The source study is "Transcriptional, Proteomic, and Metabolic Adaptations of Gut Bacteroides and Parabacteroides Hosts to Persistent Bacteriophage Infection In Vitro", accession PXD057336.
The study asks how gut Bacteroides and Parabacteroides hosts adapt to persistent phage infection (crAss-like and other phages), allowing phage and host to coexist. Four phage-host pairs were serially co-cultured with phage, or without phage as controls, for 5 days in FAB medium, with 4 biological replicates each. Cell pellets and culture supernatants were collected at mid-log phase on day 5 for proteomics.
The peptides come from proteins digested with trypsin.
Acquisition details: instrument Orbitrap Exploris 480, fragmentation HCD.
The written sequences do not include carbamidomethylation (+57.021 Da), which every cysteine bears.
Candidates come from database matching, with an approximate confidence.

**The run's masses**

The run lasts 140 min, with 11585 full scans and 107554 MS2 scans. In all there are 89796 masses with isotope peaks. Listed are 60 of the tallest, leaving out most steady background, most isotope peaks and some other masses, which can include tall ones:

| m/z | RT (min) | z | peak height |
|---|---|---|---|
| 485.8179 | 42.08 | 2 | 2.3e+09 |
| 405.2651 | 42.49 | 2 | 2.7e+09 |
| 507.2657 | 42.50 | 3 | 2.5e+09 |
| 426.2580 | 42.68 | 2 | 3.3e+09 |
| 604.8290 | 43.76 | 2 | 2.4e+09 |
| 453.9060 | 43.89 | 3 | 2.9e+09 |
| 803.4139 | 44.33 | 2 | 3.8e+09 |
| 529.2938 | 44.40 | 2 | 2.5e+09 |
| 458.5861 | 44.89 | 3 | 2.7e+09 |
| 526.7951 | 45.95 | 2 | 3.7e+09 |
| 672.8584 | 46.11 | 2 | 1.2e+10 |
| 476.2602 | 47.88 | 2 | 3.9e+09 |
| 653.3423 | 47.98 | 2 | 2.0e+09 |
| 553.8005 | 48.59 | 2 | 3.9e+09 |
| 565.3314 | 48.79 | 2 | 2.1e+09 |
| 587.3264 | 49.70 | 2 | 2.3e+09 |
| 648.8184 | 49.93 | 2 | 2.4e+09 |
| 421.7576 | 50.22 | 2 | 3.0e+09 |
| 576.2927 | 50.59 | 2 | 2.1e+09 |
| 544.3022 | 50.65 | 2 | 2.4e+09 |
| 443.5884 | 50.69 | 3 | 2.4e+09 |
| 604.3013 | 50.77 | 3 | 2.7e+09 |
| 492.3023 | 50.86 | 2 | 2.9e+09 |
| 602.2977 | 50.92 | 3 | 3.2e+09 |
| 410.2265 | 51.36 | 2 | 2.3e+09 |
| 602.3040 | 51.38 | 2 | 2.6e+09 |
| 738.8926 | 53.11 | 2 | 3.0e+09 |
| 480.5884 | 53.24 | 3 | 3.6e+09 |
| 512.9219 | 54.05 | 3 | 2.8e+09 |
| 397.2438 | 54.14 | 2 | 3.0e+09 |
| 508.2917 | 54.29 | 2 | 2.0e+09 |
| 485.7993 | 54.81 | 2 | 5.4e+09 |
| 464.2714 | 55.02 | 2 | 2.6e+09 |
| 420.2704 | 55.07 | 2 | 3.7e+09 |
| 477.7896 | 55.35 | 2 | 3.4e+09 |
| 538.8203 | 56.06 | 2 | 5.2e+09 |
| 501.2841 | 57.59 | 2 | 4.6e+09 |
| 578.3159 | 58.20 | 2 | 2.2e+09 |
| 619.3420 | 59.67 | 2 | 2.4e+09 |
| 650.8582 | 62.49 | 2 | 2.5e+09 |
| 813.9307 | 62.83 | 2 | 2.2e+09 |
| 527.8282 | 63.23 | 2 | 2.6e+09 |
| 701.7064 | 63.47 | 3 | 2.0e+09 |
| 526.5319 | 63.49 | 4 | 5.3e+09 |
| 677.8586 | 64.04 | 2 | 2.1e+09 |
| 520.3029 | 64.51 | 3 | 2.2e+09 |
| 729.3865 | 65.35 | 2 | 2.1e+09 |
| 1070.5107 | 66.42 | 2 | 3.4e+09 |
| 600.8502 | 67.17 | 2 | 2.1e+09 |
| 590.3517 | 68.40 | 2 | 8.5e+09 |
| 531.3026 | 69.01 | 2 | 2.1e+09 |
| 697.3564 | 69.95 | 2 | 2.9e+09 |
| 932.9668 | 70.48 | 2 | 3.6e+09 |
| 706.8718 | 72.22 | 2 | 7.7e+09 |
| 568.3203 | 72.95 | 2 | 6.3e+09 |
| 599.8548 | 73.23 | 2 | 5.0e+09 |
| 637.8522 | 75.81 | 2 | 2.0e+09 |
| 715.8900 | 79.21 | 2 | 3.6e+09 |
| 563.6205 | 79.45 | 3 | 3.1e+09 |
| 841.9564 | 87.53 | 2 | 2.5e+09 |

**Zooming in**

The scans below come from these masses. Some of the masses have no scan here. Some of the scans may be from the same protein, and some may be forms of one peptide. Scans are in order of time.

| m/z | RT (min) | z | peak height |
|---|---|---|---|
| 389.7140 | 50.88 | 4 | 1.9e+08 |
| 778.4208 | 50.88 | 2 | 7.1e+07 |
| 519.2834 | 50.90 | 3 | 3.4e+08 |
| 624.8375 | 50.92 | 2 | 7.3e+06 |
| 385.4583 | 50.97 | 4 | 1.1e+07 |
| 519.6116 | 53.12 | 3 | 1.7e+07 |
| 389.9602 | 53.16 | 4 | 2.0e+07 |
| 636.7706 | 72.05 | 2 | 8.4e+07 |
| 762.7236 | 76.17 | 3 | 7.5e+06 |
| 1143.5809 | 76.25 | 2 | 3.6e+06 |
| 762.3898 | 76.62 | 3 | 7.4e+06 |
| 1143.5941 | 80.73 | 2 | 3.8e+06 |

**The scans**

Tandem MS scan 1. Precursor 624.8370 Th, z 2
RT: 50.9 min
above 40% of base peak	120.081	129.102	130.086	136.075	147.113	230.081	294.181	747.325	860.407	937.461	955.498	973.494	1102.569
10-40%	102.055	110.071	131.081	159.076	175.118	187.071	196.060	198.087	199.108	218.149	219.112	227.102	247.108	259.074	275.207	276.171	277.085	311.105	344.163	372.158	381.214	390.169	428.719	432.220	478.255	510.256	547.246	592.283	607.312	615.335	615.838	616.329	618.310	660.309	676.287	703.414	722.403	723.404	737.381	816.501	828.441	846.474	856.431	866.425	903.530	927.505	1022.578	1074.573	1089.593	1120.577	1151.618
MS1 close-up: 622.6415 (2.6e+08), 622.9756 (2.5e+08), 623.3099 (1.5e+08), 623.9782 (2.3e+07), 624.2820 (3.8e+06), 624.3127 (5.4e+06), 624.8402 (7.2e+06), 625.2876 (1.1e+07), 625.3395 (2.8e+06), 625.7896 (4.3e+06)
Ranked matches:
* PENYRPVVFK [0.99]
Source protein: Large ribosomal subunit protein bL31B (rpmE2, A0A139KYB1, Bacteroides intestinalis)
Fragment annotation: 102.06 [imm E]; 120.08 [imm F]; 129.10 [y1-H2O]; 130.09 [y1-NH3]; 136.08 [imm Y]; 147.11 [y1]; 199.11 [a2]; 227.10 [b2]; 276.17 [y2-H2O]; 294.18 [y2]; 428.72 [b7^2]; 478.26 [b8^2]; 615.84 [parent-H2O^2]; 616.33 [parent-NH3^2]; 660.31 [b5]; 828.44 [a7]; 856.43 [b7]; 927.51 [a8]; 955.50 [b8]; 1022.58 [y8]; 1074.57 [a9]; 1102.57 [b9]; 1151.62 [y9]

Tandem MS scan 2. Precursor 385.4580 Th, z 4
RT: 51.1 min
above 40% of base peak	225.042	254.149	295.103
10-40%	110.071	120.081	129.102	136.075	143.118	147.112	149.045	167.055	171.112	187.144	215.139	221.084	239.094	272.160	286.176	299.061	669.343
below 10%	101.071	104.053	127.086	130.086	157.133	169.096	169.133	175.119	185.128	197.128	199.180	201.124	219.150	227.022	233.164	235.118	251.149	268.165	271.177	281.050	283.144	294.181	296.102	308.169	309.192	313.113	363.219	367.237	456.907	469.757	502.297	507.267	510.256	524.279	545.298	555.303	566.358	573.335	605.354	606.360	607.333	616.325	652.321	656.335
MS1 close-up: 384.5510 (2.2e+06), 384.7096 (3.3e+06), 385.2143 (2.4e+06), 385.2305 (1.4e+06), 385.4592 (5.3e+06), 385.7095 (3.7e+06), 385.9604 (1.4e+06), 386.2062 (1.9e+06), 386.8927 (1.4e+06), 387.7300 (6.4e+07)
Ranked matches:
* GIHPEN(-nh3)YRPVVFK [0.35]
Source protein: Large ribosomal subunit protein bL31B (rpmE2, A0A139KYB1, Bacteroides intestinalis), if the peptide is right
Fragment annotation: 110.07 [imm H]; 120.08 [imm F]; 129.10 [y1-H2O]; 130.09 [y1-NH3]; 136.08 [imm Y]; 143.12 [a2]; 147.11 [y1]; 171.11 [b2]; 197.13 [y3^2]; 294.18 [y2]; 308.17 [b3]; 456.91 [y11^3]; 616.33 [y10^2]

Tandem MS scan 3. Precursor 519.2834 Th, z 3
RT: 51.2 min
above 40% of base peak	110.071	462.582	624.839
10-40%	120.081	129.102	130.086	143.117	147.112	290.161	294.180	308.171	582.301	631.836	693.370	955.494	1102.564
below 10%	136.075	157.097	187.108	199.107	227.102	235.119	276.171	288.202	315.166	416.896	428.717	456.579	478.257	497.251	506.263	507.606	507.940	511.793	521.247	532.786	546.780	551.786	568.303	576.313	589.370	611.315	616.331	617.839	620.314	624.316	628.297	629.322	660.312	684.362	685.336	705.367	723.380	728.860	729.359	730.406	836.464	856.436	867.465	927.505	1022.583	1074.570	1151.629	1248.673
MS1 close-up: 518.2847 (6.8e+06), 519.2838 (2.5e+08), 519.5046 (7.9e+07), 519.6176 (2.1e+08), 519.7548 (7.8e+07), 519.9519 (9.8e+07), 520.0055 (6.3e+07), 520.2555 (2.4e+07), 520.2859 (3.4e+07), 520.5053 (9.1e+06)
Compared with scan 1, the neutral mass is about 307.17 Da heavier. Shared peaks include scan 1's y1, y2, y8 and y9. Shifted by that mass, divided by the ion's charge: scan 1's b7^2 to 582.30 (b10^2 here), b8^2 to 631.84 (b11^2 here).
Ranked matches:
* GIHPENYRPVVFK [0.99]
Source protein: Large ribosomal subunit protein bL31B (rpmE2, A0A139KYB1, Bacteroides intestinalis)
Fragment annotation: 110.07 [imm H]; 120.08 [imm F]; 129.10 [y1-H2O]; 130.09 [y1-NH3]; 136.08 [imm Y]; 143.12 [a2]; 147.11 [y1]; 199.11 [int. PE-CO]; 227.10 [int. PE]; 235.12 [int. HP]; 276.17 [y2-H2O]; 290.16 [b3-H2O]; 294.18 [y2]; 308.17 [b3]; 416.90 [y10^3]; 462.58 [y11^3]; 511.79 [y8^2]; 576.31 [y9^2]; 582.30 [b10^2]; 589.37 [y5]; 616.33 [y10-NH3^2]; 624.84 [y10^2]; 631.84 [b11^2]; 660.31 [int. PENYR]; 684.36 [y11-H2O^2]; 693.37 [y11^2]; 705.37 [b12^2]; 1022.58 [y8]; 1151.63 [y9]; 1248.67 [y10]

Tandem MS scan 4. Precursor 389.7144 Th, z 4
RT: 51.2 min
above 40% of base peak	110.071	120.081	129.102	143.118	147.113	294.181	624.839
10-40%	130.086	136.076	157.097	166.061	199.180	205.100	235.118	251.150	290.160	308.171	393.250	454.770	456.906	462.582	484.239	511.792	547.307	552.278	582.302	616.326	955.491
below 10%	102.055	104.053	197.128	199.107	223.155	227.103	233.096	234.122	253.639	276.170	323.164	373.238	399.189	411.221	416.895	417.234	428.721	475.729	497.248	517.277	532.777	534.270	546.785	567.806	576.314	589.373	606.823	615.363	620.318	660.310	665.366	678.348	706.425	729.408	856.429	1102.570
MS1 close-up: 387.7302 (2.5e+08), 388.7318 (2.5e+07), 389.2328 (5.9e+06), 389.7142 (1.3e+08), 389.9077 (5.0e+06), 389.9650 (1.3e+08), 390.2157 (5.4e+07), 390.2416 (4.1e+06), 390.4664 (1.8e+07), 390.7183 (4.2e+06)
Same neutral mass as scan 3, in a different charge state and at about the same time. Shared peaks include scan 3's y1, y2, y5, y8^2, y9^2, y10^2, y10^3 and y11^3.
Ranked matches:
* GIHPENYRPVVFK [0.99]
Source protein: Large ribosomal subunit protein bL31B (rpmE2, A0A139KYB1, Bacteroides intestinalis)
Fragment annotation: 102.06 [imm E]; 110.07 [imm H]; 120.08 [imm F]; 129.10 [y1-H2O]; 130.09 [y1-NH3]; 136.08 [imm Y]; 143.12 [a2]; 147.11 [y1]; 197.13 [y3^2]; 199.11 [int. PE-CO]; 223.16 [int. IH-CO]; 227.10 [int. PE]; 235.12 [int. HP]; 251.15 [int. IH]; 276.17 [y2-H2O]; 290.16 [b3-H2O]; 294.18 [y2]; 308.17 [b3]; 323.16 [b8^3]; 373.24 [y6^2]; 393.25 [y3]; 416.90 [y10^3]; 454.77 [y7^2]; 462.58 [y11^3]; 475.73 [b8-NH3^2]; 484.24 [b8^2]; 511.79 [y8^2]; 534.27 [b5]; 567.81 [y9-NH3^2]; 576.31 [y9^2]; 582.30 [b10^2]; 589.37 [y5]; 616.33 [y10-NH3^2]; 624.84 [y10^2]; 660.31 [int. PENYR]

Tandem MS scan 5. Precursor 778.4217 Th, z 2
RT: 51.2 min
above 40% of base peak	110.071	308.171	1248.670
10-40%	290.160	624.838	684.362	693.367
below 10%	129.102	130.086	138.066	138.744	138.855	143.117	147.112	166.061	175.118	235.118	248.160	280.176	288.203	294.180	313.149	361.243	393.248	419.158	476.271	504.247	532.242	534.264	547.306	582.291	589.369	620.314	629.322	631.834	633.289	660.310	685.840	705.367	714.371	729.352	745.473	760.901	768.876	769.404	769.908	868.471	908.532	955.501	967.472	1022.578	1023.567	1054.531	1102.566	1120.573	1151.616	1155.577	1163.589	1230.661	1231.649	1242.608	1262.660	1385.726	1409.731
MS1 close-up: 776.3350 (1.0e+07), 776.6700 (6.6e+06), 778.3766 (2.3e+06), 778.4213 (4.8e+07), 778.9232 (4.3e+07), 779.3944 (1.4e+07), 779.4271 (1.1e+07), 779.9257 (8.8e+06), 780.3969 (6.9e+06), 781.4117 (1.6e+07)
The same neutral mass as scan 4, at another charge and at about the same time. Recurring here: that scan's b3, b5, y1, y2, y3, y5 and y10^2.
Ranked matches:
* GIHPENYRPVVFK [0.99]
Source protein: Large ribosomal subunit protein bL31B (rpmE2, A0A139KYB1, Bacteroides intestinalis)
Fragment annotation: 110.07 [imm H]; 129.10 [y1-H2O]; 130.09 [y1-NH3]; 143.12 [a2]; 147.11 [y1]; 235.12 [int. HP]; 280.18 [a3]; 290.16 [b3-H2O]; 294.18 [y2]; 308.17 [b3]; 393.25 [y3]; 534.26 [b5]; 589.37 [y5]; 624.84 [y10^2]; 631.83 [b11^2]; 660.31 [int. PENYR]; 684.36 [y11-H2O^2]; 693.37 [y11^2]; 705.37 [b12^2]; 745.47 [y6]; 769.91 [parent-NH3^2]; 908.53 [y7]; 967.47 [b8]; 1022.58 [y8]; 1151.62 [y9]; 1163.59 [b10]; 1230.66 [y10-H2O]; 1231.65 [y10-NH3]; 1248.67 [y10]; 1262.66 [b11]; 1385.73 [y11]; 1409.73 [b12]

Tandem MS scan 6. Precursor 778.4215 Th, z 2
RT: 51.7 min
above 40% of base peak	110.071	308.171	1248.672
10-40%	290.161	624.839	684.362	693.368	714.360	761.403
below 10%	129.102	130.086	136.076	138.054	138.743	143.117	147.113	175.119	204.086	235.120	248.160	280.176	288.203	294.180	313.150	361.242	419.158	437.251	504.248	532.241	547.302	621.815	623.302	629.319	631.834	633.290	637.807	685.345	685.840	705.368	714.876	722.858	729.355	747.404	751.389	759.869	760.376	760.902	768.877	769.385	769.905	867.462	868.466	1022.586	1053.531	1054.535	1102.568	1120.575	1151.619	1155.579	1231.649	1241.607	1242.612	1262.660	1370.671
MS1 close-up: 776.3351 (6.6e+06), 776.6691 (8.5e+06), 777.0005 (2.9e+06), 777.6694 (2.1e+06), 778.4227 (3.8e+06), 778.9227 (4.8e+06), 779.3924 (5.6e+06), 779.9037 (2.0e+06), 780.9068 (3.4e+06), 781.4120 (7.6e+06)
The same neutral mass as scan 4, in a different charge state and at about the same time. The peaks in common include scan 4's b3, y1, y2 and y10^2.
Ranked matches:
* GIHPENYRPVVFK [0.99]
Source protein: Large ribosomal subunit protein bL31B (rpmE2, A0A139KYB1, Bacteroides intestinalis)
Fragment annotation: 110.07 [imm H]; 129.10 [y1-H2O]; 130.09 [y1-NH3]; 136.08 [imm Y]; 143.12 [a2]; 147.11 [y1]; 235.12 [int. HP]; 280.18 [a3]; 290.16 [b3-H2O]; 294.18 [y2]; 308.17 [b3]; 624.84 [y10^2]; 631.83 [b11^2]; 684.36 [y11-H2O^2]; 693.37 [y11^2]; 705.37 [b12^2]; 769.91 [parent-NH3^2]; 1151.62 [y9]; 1231.65 [y10-NH3]; 1248.67 [y10]; 1262.66 [b11]

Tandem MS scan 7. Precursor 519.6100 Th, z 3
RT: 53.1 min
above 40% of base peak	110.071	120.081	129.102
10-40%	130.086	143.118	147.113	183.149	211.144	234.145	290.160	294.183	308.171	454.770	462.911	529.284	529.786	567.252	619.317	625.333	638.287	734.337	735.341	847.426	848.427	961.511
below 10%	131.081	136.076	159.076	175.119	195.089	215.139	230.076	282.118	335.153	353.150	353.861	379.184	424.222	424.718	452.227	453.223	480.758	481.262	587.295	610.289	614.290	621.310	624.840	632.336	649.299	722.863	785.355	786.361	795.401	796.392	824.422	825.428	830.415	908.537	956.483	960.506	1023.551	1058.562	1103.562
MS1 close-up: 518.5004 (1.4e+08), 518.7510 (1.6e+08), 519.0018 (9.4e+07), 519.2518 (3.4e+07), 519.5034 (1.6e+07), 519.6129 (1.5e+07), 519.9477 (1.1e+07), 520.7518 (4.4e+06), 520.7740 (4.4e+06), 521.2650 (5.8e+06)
Relative to scan 5, the neutral mass is about 0.98 Da heavier. Recurring here: that scan's b3, y1, y2 and y7. Shifted by that mass, divided by the ion's charge: that scan's b11^2 to 632.34, y8 to 1023.55, y10^2 to 625.33.
Ranked matches:
* GIHPEN(deam)YRPVVFK [0.60]
Source protein: Large ribosomal subunit protein bL31B (rpmE2, A0A139KYB1, Bacteroides intestinalis), if the peptide is right
Fragment annotation: 110.07 [imm H]; 120.08 [imm F]; 129.10 [y1-H2O]; 130.09 [y1-NH3]; 136.08 [imm Y]; 143.12 [a2]; 147.11 [y1]; 290.16 [b3-H2O]; 294.18 [y2]; 308.17 [b3]; 454.77 [y7^2]; 462.91 [y11^3]; 625.33 [y10^2]; 632.34 [b11^2]; 649.30 [b6]; 908.54 [y7]; 1023.55 [y8]

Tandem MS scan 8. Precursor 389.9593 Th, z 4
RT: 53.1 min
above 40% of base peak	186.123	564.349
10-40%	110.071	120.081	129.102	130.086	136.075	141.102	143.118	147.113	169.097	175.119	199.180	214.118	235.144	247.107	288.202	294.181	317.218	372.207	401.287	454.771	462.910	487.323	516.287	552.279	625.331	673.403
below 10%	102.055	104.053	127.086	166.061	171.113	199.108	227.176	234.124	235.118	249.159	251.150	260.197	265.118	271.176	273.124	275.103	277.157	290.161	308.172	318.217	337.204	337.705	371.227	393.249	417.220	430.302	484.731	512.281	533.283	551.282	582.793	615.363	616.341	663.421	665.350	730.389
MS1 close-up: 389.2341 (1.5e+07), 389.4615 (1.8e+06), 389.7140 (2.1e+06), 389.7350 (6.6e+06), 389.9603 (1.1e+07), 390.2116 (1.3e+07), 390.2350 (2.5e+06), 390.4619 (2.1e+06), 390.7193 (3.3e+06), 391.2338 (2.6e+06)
Compared with scan 5, the neutral mass is about 0.98 Da heavier. Recurring here: scan 5's b3, y1, y2 and y3. Moved by the same mass, divided by the ion's charge: scan 5's y10^2 to 625.33.
Ranked matches:
* GIHPEN(deam)YRPVVFK [0.98]
Source protein: Large ribosomal subunit protein bL31B (rpmE2, A0A139KYB1, Bacteroides intestinalis)
Fragment annotation: 102.06 [imm E]; 110.07 [imm H]; 120.08 [imm F]; 129.10 [y1-H2O]; 130.09 [y1-NH3]; 136.08 [imm Y]; 143.12 [a2]; 147.11 [y1]; 171.11 [b2]; 249.16 [y6^3]; 277.16 [y2-NH3]; 290.16 [b3-H2O]; 294.18 [y2]; 308.17 [b3]; 393.25 [y3]; 417.22 [y10^3]; 454.77 [y7^2]; 462.91 [y11^3]; 484.73 [b8^2]; 512.28 [y8^2]; 582.79 [b10^2]; 625.33 [y10^2]

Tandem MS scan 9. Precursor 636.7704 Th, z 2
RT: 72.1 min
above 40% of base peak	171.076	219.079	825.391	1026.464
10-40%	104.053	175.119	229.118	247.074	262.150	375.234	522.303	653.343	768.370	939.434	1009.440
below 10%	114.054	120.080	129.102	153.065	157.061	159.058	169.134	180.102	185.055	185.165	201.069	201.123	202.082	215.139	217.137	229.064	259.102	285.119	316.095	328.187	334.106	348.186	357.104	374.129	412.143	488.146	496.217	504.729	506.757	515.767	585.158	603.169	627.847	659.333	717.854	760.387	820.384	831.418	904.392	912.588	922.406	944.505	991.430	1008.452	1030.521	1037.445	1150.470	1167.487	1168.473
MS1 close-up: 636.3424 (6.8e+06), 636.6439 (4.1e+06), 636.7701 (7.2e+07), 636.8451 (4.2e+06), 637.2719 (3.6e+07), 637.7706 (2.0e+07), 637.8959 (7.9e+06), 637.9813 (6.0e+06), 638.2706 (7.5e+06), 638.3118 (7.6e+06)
Ranked matches:
* DMSNGDMFLSR [0.99]
Source protein: Large ribosomal subunit protein bL31B (rpmE2, A0A139KYB1, Bacteroides intestinalis)
Fragment annotation: 104.05 [imm M]; 120.08 [imm F]; 175.12 [y1]; 201.12 [int. LS]; 202.08 [int. SN]; 219.08 [a2]; 229.06 [b2-H2O]; 247.07 [b2]; 259.10 [int. SNG]; 262.15 [y2]; 316.10 [b3-H2O]; 334.11 [b3]; 374.13 [int. SNGD]; 375.23 [y3]; 488.15 [b5-NH3]; 504.73 [y9-H2O^2]; 522.30 [y4]; 603.17 [b6-NH3]; 653.34 [y5]; 768.37 [y6]; 825.39 [y7]; 922.41 [y8-NH3]; 939.43 [y8]; 1008.45 [y9-H2O]; 1009.44 [y9-NH3]; 1026.46 [y9]
Likely also present: DLVIATPDVGGSK (2+, m/z 636.34): 229.12 [b2]; 328.19 [b3]; 348.19 [y4]; 659.33 [y7]; 760.39 [y8]; 831.42 [y9]; 944.51 [y10]

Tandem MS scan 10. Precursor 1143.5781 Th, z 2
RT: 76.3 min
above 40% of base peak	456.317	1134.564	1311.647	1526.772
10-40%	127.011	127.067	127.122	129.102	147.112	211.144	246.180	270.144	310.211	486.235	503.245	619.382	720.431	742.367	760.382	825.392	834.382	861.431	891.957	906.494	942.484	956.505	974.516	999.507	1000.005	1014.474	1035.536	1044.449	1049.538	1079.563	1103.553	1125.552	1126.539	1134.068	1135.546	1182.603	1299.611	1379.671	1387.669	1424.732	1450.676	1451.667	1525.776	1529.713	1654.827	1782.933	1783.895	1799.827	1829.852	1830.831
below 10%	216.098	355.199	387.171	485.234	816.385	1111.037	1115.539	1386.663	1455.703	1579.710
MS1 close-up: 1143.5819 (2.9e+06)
Ranked matches:
* STVNTKETIEFEGETYPLVK as its M+1 isotope [0.99]
Source protein: Large ribosomal subunit protein bL31B (rpmE2, A0A139KYB1, Bacteroides intestinalis)
Fragment annotation: 129.10 [y1-H2O]; 147.11 [y1]; 211.14 [int. PL]; 216.10 [int. NT]; 246.18 [y2]; 270.14 [b3-H2O]; 310.21 [int. PLV]; 456.32 [y4]; 485.23 [b5-H2O]; 503.25 [b5]; 619.38 [y5]; 720.43 [y6]; 742.37 [b7-H2O]; 760.38 [b7]; 861.43 [b8]; 891.96 [y15^2]; 906.49 [y8]; 942.48 [y16^2]; 956.51 [b9-H2O]; 974.52 [b9]; 999.51 [y17^2]; 1000.01 [y17^2 iso1]; 1035.54 [y9]; 1103.55 [b10]; 1134.07 [parent-H2O^2]; 1134.56 [parent-NH3^2]; 1182.60 [y10]; 1311.65 [y11]; 1379.67 [b12]; 1424.73 [y12]; 1525.78 [y13]; 1526.77 [y13 iso1]; 1654.83 [y14]; 1782.93 [y15]; 1829.85 [b16]

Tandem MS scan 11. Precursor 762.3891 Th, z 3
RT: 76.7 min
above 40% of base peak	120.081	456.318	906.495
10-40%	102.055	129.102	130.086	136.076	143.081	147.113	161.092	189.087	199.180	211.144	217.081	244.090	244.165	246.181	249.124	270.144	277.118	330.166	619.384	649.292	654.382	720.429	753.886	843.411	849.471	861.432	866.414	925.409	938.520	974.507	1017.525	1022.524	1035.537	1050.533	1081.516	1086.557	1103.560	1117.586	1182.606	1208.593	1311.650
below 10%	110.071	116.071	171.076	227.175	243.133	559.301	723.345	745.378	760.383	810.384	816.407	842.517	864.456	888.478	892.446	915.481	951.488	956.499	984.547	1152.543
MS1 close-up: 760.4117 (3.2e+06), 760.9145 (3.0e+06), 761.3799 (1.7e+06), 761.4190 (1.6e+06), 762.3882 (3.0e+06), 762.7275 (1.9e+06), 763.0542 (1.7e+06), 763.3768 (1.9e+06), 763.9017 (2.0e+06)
Ranked matches:
* STVNTKETIEFEGETYPLVK [0.99]
Source protein: Large ribosomal subunit protein bL31B (rpmE2, A0A139KYB1, Bacteroides intestinalis)
Fragment annotation: 102.06 [imm E]; 120.08 [imm F]; 129.10 [y1-H2O]; 130.09 [y1-NH3]; 136.08 [imm Y]; 147.11 [y1]; 161.09 [a2]; 171.08 [b2-H2O]; 189.09 [b2]; 211.14 [int. PL]; 243.13 [int. IE]; 246.18 [y2]; 249.12 [int. EF-CO]; 270.14 [b3-H2O]; 277.12 [int. EF]; 456.32 [y4]; 619.38 [y5]; 720.43 [y6]; 760.38 [b7]; 849.47 [y7]; 861.43 [b8]; 888.48 [y8-H2O]; 906.50 [y8]; 956.50 [b9-H2O]; 974.51 [b9]; 1017.53 [y9-H2O]; 1035.54 [y9]; 1103.56 [b10]; 1182.61 [y10]; 1311.65 [y11]

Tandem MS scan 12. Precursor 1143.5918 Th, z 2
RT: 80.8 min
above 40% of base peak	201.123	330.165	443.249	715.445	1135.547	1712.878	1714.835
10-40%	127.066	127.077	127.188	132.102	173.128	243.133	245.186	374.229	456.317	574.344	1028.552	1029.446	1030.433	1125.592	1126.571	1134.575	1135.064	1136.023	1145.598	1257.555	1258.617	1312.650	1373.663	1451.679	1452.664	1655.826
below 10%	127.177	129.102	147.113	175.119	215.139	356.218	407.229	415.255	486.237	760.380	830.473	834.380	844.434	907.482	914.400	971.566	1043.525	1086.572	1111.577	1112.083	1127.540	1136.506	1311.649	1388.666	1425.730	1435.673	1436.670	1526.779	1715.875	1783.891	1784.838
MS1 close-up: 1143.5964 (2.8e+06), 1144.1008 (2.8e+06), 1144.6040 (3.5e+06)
Ranked matches:
* STVNTKETIEFEGETYPLVK as its M+1 isotope [0.30]
Source protein: Large ribosomal subunit protein bL31B (rpmE2, A0A139KYB1, Bacteroides intestinalis), if the peptide is right
Fragment annotation: 129.10 [y1-H2O]; 147.11 [y1]; 456.32 [y4]; 760.38 [b7]; 1134.58 [parent-NH3^2]; 1311.65 [y11]; 1312.65 [y11 iso1]; 1436.67 [b13]

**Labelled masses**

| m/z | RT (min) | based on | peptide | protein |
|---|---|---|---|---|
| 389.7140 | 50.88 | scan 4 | GIHPENYRPVVFK | rpmE2 |
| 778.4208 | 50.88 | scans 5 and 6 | GIHPENYRPVVFK | rpmE2 |
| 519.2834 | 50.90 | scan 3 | GIHPENYRPVVFK | rpmE2 |
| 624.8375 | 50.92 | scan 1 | PENYRPVVFK | rpmE2 |
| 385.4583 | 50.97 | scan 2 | GIHPEN(-nh3)YRPVVFK (only a guess) | rpmE2, if the peptide is right |
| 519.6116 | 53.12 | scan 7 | GIHPEN(deam)YRPVVFK (uncertain) | rpmE2, if the peptide is right |
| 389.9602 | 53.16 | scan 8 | GIHPEN(deam)YRPVVFK | rpmE2 |
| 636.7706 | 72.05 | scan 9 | DMSNGDMFLSR | rpmE2 |
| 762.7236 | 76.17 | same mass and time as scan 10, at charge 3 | STVNTKETIEFEGETYPLVK as its M+1 isotope | rpmE2 |
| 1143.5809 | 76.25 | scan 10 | STVNTKETIEFEGETYPLVK as its M+1 isotope | rpmE2 |
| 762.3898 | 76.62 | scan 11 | STVNTKETIEFEGETYPLVK | rpmE2 |
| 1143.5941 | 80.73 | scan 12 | STVNTKETIEFEGETYPLVK as its M+1 isotope (only a guess) | rpmE2, if the peptide is right |

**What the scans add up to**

- Scans 1, 3, 4, 5, 6, 8, 9, 10 and 11: 4 peptides of Large ribosomal subunit protein bL31B (rpmE2, A0A139KYB1, Bacteroides intestinalis). These scans cover residues 4-47 of its 84 residues. Scans 2, 7 and 12 may belong here too.